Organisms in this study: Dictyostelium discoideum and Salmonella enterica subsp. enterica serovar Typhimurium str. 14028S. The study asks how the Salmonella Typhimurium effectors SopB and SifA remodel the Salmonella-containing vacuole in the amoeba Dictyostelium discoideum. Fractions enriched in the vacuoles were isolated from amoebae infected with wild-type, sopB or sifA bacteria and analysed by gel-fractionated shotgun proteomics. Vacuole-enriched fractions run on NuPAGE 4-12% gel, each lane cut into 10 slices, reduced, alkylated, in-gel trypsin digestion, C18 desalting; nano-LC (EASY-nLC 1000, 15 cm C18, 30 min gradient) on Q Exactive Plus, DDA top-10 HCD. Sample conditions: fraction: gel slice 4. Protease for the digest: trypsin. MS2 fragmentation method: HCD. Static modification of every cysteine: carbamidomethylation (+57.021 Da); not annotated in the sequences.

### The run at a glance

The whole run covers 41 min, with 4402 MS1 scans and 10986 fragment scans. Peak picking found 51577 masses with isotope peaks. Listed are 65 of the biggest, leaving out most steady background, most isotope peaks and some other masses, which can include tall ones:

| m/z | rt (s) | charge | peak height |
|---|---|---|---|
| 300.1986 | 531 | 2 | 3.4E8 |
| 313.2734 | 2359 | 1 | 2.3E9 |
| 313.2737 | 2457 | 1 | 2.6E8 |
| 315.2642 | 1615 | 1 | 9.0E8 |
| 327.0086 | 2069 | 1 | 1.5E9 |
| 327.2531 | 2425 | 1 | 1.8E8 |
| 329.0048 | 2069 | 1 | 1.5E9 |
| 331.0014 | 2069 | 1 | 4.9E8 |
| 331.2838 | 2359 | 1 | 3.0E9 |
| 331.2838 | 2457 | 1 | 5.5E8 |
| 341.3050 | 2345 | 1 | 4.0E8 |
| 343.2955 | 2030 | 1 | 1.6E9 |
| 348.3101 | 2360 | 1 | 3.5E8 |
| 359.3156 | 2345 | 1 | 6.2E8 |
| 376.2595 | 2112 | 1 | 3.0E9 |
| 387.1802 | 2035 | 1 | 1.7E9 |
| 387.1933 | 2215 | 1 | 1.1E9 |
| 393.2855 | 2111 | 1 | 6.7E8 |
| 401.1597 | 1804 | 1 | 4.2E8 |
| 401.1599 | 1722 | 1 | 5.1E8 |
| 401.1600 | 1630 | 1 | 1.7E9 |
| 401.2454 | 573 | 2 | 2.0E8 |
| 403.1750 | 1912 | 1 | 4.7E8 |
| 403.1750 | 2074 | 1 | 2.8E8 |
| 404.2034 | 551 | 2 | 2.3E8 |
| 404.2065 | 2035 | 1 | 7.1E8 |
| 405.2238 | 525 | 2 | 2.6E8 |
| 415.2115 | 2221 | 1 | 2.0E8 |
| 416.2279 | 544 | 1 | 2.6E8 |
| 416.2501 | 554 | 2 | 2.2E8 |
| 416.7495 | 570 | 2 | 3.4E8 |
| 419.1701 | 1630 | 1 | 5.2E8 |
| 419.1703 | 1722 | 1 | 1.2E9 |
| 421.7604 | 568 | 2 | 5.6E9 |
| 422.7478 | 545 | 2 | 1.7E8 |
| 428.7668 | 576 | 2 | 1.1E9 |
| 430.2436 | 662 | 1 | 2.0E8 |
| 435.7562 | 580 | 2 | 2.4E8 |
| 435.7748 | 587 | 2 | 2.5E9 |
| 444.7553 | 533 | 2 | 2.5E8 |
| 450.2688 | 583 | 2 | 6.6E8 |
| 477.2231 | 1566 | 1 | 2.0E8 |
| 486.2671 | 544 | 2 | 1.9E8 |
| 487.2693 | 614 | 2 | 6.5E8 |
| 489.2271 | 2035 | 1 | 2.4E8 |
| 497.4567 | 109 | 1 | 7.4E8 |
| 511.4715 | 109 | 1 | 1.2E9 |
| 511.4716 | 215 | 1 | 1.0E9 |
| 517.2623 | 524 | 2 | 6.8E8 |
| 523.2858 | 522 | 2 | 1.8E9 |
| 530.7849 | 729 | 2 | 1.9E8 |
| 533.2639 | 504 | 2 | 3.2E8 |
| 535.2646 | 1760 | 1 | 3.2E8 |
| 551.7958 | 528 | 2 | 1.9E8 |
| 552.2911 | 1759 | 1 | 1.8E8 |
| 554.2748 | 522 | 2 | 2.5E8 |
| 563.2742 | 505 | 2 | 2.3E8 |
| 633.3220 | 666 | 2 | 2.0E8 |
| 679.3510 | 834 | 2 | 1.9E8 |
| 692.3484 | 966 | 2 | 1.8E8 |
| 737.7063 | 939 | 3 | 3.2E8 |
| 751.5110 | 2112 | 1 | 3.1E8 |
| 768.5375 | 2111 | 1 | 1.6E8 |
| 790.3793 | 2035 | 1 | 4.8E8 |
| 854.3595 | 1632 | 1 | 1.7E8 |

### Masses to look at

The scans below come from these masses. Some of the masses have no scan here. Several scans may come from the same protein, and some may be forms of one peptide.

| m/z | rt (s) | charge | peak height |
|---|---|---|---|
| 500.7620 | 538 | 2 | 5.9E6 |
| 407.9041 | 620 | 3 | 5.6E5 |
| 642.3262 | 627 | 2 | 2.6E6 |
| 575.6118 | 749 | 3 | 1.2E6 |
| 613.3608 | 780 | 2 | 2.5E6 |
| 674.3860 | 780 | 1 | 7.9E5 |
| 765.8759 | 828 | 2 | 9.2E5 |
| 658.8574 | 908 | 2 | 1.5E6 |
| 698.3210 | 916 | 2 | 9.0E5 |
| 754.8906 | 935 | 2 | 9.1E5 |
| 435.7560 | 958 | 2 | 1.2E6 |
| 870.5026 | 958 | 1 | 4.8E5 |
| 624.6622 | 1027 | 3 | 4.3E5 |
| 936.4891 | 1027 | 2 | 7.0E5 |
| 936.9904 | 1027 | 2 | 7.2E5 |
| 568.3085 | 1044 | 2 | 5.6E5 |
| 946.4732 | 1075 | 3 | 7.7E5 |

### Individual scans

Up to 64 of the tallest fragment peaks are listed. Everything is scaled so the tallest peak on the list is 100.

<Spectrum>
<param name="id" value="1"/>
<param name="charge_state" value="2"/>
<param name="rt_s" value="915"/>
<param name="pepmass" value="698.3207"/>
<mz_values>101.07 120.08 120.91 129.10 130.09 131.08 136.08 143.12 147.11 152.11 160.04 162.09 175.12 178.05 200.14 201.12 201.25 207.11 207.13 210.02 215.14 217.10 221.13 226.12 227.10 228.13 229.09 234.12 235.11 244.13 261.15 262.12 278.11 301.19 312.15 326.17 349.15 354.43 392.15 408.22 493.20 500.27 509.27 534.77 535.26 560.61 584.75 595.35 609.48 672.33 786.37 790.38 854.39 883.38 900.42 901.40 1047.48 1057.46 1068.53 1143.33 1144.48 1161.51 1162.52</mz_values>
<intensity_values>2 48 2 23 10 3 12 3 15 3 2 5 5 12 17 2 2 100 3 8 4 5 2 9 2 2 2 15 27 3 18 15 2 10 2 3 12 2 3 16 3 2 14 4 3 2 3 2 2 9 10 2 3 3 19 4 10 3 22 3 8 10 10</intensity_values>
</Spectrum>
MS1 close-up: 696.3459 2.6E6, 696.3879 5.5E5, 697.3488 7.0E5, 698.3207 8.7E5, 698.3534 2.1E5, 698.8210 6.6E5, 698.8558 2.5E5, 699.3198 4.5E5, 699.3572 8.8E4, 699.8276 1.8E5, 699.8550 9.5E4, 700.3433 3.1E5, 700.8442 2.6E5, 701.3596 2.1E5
Fragment assignments: 120.08 = imm(F); 129.10 = y(1)-H2O; 130.09 = y(1)-NH3; 136.08 = imm(Y); 147.11 = y(1); 207.11 = a(2); 217.10 = b(2)-H2O; 229.09 = NN internal; 234.12 = FN-CO internal; 235.11 = b(2); 244.13 = y(2)-NH3; 261.15 = y(2); 262.12 = FN internal; 278.11 = NY internal; 349.15 = b(3); 408.22 = y(3); 493.20 = NNYT internal; 509.27 = y(4); 672.33 = y(5); 786.37 = y(6); 883.38 = y(7)-NH3; 900.42 = y(7); 1047.48 = y(8)
Call: SFNFNNYTFNK, firm, 99%
From: Protein CARMIL (carmil, Q95VZ3)

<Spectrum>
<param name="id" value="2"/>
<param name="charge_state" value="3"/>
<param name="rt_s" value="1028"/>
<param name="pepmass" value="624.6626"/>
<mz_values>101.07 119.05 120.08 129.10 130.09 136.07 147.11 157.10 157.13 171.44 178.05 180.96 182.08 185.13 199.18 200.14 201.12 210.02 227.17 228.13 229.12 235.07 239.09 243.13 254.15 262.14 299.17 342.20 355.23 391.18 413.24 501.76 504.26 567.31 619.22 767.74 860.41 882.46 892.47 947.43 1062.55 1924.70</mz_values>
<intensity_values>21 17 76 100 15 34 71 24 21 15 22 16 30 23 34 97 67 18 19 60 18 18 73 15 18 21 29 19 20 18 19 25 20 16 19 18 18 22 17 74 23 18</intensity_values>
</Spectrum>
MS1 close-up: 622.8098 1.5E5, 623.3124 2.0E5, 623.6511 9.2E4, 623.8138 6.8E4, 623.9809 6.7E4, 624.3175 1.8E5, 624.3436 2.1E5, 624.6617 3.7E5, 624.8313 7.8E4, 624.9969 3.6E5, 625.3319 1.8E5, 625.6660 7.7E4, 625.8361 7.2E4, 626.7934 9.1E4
Fragment assignments: 101.07 = imm(Q); 129.10 = y(1)-H2O; 130.09 = y(1)-NH3; 147.11 = y(1); 200.14 = a(2); 228.13 = b(2); 262.14 = y(2); 299.17 = b(3); 342.20 = IDI internal; 391.18 = y(3); 413.24 = AIDI internal; 504.26 = y(4); 567.31 = b(6)-NH3; 860.41 = y(7); 947.43 = y(8)
Call: NLALTAIDISNNQIEDK, firm, 99%
From: Protein CARMIL (carmil, Q95VZ3)

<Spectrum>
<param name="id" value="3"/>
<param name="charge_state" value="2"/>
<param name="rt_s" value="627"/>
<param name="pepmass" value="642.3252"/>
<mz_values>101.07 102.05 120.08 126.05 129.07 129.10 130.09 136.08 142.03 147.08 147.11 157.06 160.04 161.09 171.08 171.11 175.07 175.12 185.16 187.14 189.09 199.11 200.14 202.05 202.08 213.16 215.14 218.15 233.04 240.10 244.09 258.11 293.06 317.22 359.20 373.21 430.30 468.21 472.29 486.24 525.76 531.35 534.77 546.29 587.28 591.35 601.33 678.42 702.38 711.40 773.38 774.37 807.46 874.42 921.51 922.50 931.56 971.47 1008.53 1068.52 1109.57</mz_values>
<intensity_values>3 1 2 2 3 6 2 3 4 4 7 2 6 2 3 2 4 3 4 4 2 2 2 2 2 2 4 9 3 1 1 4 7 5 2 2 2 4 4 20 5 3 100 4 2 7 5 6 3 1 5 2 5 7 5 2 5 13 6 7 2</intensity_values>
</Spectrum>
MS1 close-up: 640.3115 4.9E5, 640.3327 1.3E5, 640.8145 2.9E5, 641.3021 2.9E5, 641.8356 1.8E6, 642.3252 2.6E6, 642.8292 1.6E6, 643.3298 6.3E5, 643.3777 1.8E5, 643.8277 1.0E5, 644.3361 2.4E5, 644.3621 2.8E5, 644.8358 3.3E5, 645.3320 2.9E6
Fragment assignments: 102.05 = imm(E); 120.08 = imm(F); 129.10 = y(1)-H2O; 130.09 = y(1)-NH3; 147.08 = a(2); 147.11 = y(1); 157.06 = b(2)-H2O; 175.07 = b(2); 200.14 = y(2)-H2O; 218.15 = y(2); 258.11 = b(3)-H2O; 317.22 = y(3); 430.30 = y(4); 531.35 = y(5); 546.29 = y(10)-H2O++; 678.42 = y(6); 807.46 = y(7); 921.51 = y(8); 1008.53 = y(9); 1109.57 = y(10)
Call: SSTSNEFTIVAK, firm, 99%
From: Protein CARMIL (carmil, Q95VZ3)
Looks chimeric with: LTPPTGDELPSR, 2+, precursor 641.84. Ions: 175.12 = y(1); 215.14 = b(2); 359.20 = y(3); 472.29 = y(4); 601.33 = y(5); 773.38 = y(7); 874.42 = y(8); 971.47 = y(9); 1068.52 = y(10)

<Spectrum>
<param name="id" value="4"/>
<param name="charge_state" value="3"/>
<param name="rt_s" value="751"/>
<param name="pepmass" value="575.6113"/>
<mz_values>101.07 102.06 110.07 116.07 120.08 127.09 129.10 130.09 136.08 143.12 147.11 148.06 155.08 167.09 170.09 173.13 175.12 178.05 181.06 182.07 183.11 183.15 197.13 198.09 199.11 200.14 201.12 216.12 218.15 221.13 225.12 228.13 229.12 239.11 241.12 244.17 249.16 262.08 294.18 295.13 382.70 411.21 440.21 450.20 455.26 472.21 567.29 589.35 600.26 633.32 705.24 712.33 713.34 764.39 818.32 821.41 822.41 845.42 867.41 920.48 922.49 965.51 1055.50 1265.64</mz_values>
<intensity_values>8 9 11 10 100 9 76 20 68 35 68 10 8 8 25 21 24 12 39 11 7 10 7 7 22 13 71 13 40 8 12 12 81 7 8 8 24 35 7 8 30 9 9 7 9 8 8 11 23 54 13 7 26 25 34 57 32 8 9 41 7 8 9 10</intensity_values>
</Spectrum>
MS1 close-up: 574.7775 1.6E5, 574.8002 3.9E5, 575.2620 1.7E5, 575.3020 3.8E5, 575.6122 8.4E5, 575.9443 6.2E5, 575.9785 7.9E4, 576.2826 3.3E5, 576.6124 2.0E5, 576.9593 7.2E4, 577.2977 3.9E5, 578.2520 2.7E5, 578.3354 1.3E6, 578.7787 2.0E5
Fragment assignments: 101.07 = imm(Q); 110.07 = imm(H); 175.12 = y(1); 198.09 = b(2)-CH4SO; 262.08 = b(2); 472.21 = y(3); 600.26 = y(4); 633.32 = y(10)++; 713.34 = y(5); 1055.50 = y(8); 1265.64 = y(10)
Call: NM[Oxidation]PTPLNDIIQCHR, good, 90%
From: Protein CARMIL (carmil, Q95VZ3)

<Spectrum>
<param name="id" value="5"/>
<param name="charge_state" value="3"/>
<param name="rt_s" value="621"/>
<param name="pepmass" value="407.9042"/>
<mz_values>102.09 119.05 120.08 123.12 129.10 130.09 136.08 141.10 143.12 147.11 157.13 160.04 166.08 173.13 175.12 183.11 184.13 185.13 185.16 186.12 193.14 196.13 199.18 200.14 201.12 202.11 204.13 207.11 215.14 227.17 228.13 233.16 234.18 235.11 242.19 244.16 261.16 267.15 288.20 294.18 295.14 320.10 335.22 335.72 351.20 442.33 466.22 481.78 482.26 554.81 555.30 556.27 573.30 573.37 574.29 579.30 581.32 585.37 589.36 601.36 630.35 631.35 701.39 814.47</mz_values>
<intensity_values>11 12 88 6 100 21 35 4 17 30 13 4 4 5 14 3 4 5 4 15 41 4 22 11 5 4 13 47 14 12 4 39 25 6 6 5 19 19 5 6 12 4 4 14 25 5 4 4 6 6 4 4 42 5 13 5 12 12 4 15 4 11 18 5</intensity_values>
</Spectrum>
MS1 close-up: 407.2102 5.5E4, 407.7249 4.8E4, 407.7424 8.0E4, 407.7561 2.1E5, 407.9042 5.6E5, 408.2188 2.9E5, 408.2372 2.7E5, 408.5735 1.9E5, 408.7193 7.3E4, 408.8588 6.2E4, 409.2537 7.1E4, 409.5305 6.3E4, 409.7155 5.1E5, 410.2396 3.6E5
Fragment assignments: 120.08 = imm(F); 129.10 = y(1)-H2O; 130.09 = y(1)-NH3; 147.11 = y(1); 233.16 = a(2); 261.16 = b(2); 351.20 = y(6)++; 554.81 = y(9)++; 556.27 = y(5)-NH3; 573.30 = y(5); 701.39 = y(6); 814.47 = y(7)
Call: IFFLKPSQNK, firm, 99%
From: Protein CARMIL (carmil, Q95VZ3)

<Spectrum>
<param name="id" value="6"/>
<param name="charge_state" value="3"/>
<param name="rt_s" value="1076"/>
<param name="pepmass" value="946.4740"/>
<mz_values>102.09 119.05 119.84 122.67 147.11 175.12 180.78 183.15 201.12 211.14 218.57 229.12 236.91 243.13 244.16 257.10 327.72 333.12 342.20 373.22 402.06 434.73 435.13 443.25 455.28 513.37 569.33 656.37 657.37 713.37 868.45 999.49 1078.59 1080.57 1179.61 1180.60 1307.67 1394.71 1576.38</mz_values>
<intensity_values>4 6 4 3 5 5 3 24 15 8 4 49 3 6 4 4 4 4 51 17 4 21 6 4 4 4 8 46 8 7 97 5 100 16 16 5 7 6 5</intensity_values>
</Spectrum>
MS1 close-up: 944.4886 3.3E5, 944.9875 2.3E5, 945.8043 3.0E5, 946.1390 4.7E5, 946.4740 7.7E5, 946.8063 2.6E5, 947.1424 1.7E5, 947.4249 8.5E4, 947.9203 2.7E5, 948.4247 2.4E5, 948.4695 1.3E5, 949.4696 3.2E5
Fragment assignments: 175.12 = y(1); 183.15 = PI-CO internal; 201.12 = a(2); 211.14 = PI internal; 229.12 = b(2); 243.13 = LE internal; 342.20 = b(3); 373.22 = y(3); 434.73 = y(8)++; 455.28 = b(4); 569.33 = y(5); 656.37 = y(6); 713.37 = b(6); 868.45 = y(8); 999.49 = b(9); 1078.59 = y(10); 1179.61 = y(11); 1307.67 = y(13); 1394.71 = y(14)
Call: DLILEESQAQNEASGATPIPDSPVPTR isolated at M+2, firm, 98%
From: Protein CARMIL (carmil, Q95VZ3)

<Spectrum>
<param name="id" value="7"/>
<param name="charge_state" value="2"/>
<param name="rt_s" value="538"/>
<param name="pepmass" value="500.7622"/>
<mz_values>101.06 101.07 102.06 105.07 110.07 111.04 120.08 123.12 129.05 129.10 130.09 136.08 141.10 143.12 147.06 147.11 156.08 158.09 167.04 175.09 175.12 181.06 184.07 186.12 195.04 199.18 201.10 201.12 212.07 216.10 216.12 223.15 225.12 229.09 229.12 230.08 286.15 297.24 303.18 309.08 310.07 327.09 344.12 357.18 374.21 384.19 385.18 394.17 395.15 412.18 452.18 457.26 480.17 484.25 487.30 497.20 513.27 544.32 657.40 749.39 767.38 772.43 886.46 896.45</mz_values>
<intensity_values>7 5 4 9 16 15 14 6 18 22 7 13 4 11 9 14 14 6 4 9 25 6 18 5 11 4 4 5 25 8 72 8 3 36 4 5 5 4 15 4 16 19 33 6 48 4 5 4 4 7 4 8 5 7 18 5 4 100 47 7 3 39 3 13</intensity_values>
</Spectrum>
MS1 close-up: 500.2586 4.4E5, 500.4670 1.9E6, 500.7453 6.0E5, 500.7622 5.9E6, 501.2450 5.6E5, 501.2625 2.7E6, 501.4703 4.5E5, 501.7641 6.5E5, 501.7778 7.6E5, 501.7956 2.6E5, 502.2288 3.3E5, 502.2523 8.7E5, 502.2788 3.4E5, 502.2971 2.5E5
Fragment assignments: 158.09 = y(1)-NH3; 175.12 = y(1); 201.10 = a(2); 201.12 = DL-CO internal; 212.07 = b(2)-NH3; 229.09 = b(2); 229.12 = DL internal; 230.08 = ND internal; 286.15 = y(3)-NH3; 303.18 = y(3); 327.09 = b(3)-NH3; 344.12 = b(3); 357.18 = y(4)-NH3; 374.21 = y(4); 487.30 = y(5); 497.20 = b(5)-NH3; 544.32 = y(6); 657.40 = y(7); 772.43 = y(8); 886.46 = y(9)
Call: NNDLGIAGAR, firm, 99%
From: Protein CARMIL (carmil, Q95VZ3)

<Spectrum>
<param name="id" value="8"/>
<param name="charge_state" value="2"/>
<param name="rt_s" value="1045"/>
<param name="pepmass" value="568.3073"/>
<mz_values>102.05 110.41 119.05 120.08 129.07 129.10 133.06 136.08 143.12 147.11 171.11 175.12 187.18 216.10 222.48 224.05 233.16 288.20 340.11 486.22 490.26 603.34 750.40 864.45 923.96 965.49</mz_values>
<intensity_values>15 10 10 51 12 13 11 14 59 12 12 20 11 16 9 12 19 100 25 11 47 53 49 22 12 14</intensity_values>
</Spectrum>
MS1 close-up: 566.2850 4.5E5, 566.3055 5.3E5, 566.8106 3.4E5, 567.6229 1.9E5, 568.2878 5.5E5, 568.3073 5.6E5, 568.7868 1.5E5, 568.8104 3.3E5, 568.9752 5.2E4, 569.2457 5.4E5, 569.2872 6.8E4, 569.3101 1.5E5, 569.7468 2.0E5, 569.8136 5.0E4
Fragment assignments: 120.08 = imm(F); 143.12 = a(2); 171.11 = b(2); 175.12 = y(1); 216.10 = TN internal; 288.20 = y(2); 490.26 = y(4); 603.34 = y(5); 750.40 = y(6); 864.45 = y(7); 965.49 = y(8)
Call: GLTNFISDLR, firm, 99%
From: AP-2 complex subunit alpha-2 (ap2a1-1, Q86KI1)

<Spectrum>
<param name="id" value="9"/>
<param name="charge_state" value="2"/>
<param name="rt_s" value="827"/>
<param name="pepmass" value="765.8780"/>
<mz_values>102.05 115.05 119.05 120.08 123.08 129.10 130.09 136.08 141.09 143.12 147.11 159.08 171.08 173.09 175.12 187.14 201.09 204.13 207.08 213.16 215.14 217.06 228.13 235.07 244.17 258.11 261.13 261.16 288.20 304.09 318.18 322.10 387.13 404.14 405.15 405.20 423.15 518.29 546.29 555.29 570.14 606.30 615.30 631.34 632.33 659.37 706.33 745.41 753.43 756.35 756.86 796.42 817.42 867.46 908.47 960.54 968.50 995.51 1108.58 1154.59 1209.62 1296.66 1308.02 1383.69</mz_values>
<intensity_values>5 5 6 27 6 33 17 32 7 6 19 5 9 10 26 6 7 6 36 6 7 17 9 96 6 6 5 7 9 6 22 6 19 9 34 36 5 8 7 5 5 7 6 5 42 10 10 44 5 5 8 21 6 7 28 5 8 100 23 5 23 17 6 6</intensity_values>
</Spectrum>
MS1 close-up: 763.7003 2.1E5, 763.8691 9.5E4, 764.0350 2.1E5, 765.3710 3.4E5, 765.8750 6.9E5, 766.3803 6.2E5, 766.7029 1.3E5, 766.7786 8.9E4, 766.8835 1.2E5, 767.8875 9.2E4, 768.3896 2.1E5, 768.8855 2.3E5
Fragment assignments: 129.10 = y(1)-H2O; 130.09 = y(1)-NH3; 136.08 = imm(Y); 147.11 = y(1); 171.08 = b(2)-CH4SO; 187.14 = TL-CO internal; 207.08 = a(2); 215.14 = TL internal; 217.06 = b(2)-H2O; 228.13 = LN internal; 235.07 = b(2); 258.11 = b(3)-CH4SO; 261.16 = y(2); 304.09 = b(3)-H2O; 318.18 = y(3); 322.10 = b(3); 405.20 = y(4); 423.15 = b(4); 518.29 = y(5); 546.29 = y(10)-NH3++; 615.30 = y(6)-NH3; 632.33 = y(6); 745.41 = y(7); 756.86 = p-H2O++; 908.47 = y(8); 995.51 = y(9); 1296.66 = y(12); 1383.69 = y(13)
Call: M[Oxidation]SSTLSYLNLSGNK, firm, 99%
From: Protein CARMIL (carmil, Q95VZ3)

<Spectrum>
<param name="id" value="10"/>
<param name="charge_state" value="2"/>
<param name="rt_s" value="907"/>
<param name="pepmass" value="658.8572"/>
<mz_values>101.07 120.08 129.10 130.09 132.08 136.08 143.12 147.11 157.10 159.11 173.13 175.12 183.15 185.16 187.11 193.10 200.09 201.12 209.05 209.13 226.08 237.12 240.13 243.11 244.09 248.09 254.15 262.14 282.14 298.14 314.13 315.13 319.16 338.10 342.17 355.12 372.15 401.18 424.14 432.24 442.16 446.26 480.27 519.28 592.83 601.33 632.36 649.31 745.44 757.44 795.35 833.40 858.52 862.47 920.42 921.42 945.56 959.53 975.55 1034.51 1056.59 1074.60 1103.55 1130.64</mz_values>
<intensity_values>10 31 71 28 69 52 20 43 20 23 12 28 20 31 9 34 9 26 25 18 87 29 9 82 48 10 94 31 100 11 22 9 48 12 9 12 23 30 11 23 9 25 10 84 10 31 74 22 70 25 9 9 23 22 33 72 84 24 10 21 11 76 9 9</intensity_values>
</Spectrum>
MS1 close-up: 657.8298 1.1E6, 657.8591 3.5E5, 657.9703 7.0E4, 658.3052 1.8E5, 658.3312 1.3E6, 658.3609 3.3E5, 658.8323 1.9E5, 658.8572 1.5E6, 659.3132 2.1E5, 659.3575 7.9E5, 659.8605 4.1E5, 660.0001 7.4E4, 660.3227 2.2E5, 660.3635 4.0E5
Fragment assignments: 101.07 = imm(Q); 129.10 = y(1)-H2O; 130.09 = y(1)-NH3; 147.11 = y(1); 226.08 = b(2)-NH3; 243.11 = b(2); 262.14 = y(2); 319.16 = y(3); 355.12 = b(3)-NH3; 372.15 = b(3); 432.24 = y(4); 442.16 = b(4)-NH3; 519.28 = y(5); 592.83 = y(11)-H2O++; 632.36 = y(6); 745.44 = y(7); 858.52 = y(8); 945.56 = y(9); 1056.59 = y(10)-H2O; 1074.60 = y(10)
Call: NQESLLLSIGDK, firm, 99%
From: Protein CARMIL (carmil, Q95VZ3)

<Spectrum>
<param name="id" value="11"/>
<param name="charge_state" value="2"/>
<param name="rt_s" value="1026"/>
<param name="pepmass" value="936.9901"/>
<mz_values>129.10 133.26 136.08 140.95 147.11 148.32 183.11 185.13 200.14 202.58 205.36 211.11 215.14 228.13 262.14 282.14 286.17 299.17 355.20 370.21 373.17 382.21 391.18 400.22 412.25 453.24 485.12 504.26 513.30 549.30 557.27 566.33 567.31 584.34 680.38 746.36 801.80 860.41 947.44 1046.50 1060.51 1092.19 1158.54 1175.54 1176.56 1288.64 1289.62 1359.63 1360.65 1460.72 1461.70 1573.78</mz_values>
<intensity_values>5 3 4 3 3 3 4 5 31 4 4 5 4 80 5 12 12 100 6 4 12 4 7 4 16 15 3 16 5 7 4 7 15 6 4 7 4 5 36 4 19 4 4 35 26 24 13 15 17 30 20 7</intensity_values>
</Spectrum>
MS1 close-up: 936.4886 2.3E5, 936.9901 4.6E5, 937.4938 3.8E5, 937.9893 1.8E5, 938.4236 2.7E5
Fragment assignments: 129.10 = y(1)-H2O; 147.11 = y(1); 185.13 = LA internal; 200.14 = a(2); 211.11 = b(2)-NH3; 215.14 = LT internal; 228.13 = b(2); 262.14 = y(2); 282.14 = b(3)-NH3; 286.17 = ALT internal; 299.17 = b(3); 373.17 = y(3)-H2O; 391.18 = y(3); 412.25 = b(4); 504.26 = y(4); 513.30 = b(5); 566.33 = b(6)-H2O; 567.31 = b(6)-NH3; 584.34 = b(6); 746.36 = y(6); 860.41 = y(7); 947.44 = y(8); 1060.51 = y(9); 1158.54 = y(10)-NH3; 1175.54 = y(10); 1288.64 = y(11); 1460.72 = y(13); 1573.78 = y(14)
Call: NLALTAIDISNNQIEDK isolated at M+1, firm, 99%
From: Protein CARMIL (carmil, Q95VZ3)

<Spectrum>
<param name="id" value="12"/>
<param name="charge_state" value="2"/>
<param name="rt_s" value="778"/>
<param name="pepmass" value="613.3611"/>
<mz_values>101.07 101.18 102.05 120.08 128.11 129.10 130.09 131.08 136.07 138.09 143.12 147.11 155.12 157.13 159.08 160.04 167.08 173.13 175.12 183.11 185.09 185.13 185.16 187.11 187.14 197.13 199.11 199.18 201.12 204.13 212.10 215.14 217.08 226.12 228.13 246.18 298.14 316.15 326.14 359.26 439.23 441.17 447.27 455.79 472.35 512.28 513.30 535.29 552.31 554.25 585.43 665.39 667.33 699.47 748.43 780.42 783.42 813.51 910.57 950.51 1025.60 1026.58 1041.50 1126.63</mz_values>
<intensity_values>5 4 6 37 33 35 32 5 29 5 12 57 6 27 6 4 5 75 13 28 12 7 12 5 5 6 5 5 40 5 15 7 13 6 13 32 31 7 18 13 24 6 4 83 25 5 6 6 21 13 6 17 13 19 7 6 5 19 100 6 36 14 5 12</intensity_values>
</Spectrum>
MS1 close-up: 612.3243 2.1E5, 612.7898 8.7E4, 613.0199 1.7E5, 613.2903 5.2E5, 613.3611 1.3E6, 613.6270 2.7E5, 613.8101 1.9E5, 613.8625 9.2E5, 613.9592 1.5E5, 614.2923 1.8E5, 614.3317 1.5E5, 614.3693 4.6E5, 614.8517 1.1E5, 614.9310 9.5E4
Fragment assignments: 129.10 = y(1)-H2O; 130.09 = y(1)-NH3; 147.11 = y(1); 173.13 = a(2); 183.11 = b(2)-H2O; 201.12 = b(2); 212.10 = PN internal; 217.08 = TD internal; 228.13 = NI internal; 246.18 = y(2); 298.14 = b(3)-H2O; 316.15 = b(3); 326.14 = PNN internal; 359.26 = y(3); 439.23 = PNNI internal; 441.17 = DPNN internal; 447.27 = y(8)-NH3++; 455.79 = y(8)++; 472.35 = y(4); 513.30 = y(9)++; 552.31 = PNNIL internal; 585.43 = y(5); 665.39 = PNNILI internal; 699.47 = y(6); 813.51 = y(7); 910.57 = y(8); 1025.60 = y(9); 1126.63 = y(10)
Call: VTDPNNILIVK, firm, 99%
From: Protein CARMIL (carmil, Q95VZ3)

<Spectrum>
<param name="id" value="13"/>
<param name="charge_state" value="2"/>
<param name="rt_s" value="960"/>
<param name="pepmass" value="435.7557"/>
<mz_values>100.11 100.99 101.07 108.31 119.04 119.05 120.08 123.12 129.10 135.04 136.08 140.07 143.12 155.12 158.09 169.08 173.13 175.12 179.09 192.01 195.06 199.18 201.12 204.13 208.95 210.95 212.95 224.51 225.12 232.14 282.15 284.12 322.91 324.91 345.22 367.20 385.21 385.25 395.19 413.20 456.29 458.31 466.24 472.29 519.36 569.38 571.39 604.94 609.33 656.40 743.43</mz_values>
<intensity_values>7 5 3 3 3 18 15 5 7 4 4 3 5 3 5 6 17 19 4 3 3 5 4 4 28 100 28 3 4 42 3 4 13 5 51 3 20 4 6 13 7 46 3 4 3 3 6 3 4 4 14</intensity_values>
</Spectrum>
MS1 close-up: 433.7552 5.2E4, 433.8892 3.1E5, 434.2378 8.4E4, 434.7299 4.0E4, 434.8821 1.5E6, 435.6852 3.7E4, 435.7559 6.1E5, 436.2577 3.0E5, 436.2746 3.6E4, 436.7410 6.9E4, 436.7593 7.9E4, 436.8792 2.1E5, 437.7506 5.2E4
Fragment assignments: 101.07 = imm(Q); 158.09 = y(1)-NH3; 175.12 = y(1); 232.14 = y(2); 345.22 = y(3); 385.21 = a(4); 395.19 = b(4)-H2O; 413.20 = b(4); 458.31 = y(4); 571.39 = y(5)
Call: [Gln->pyro-Glu]-QTSLLLGR, firm, 99%
From: AP-2 complex subunit alpha-2 (ap2a1-1, Q86KI1)

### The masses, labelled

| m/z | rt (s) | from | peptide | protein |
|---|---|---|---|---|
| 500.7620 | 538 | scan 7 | NNDLGIAGAR | carmil |
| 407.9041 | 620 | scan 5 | IFFLKPSQNK | carmil |
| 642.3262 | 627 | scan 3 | SSTSNEFTIVAK | carmil |
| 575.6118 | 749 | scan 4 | NM[Oxidation]PTPLNDIIQCHR | carmil |
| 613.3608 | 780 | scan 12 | VTDPNNILIVK | carmil |
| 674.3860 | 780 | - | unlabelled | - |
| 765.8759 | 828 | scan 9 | M[Oxidation]SSTLSYLNLSGNK | carmil |
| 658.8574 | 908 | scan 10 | NQESLLLSIGDK | carmil |
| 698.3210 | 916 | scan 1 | SFNFNNYTFNK | carmil |
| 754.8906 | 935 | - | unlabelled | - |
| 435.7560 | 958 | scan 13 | [Gln->pyro-Glu]-QTSLLLGR | ap2a1-1 |
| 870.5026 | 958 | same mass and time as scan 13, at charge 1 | [Gln->pyro-Glu]-QTSLLLGR | ap2a1-1 |
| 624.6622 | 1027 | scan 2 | NLALTAIDISNNQIEDK | carmil |
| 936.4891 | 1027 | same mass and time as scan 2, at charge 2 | NLALTAIDISNNQIEDK | carmil |
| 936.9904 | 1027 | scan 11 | NLALTAIDISNNQIEDK isolated at M+1 | carmil |
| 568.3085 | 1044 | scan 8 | GLTNFISDLR | ap2a1-1 |
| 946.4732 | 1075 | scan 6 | DLILEESQAQNEASGATPIPDSPVPTR isolated at M+2 | carmil |

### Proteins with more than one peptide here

- Scans 1, 2, 3, 4, 5, 6, 7, 9, 10, 11 and 12: 10 peptides of Protein CARMIL (carmil, Q95VZ3). These scans cover residues 21-32, 53-62, 77-88, 215-225, 268-284, 328-341, 451-460, 624-637, 700-710 and 843-869 of its 1050 residues.
- Scans 8 and 13: 2 peptides of AP-2 complex subunit alpha-2 (ap2a1-1, Q86KI1). These scans cover residues 17-26 and 332-339 of its 989 residues.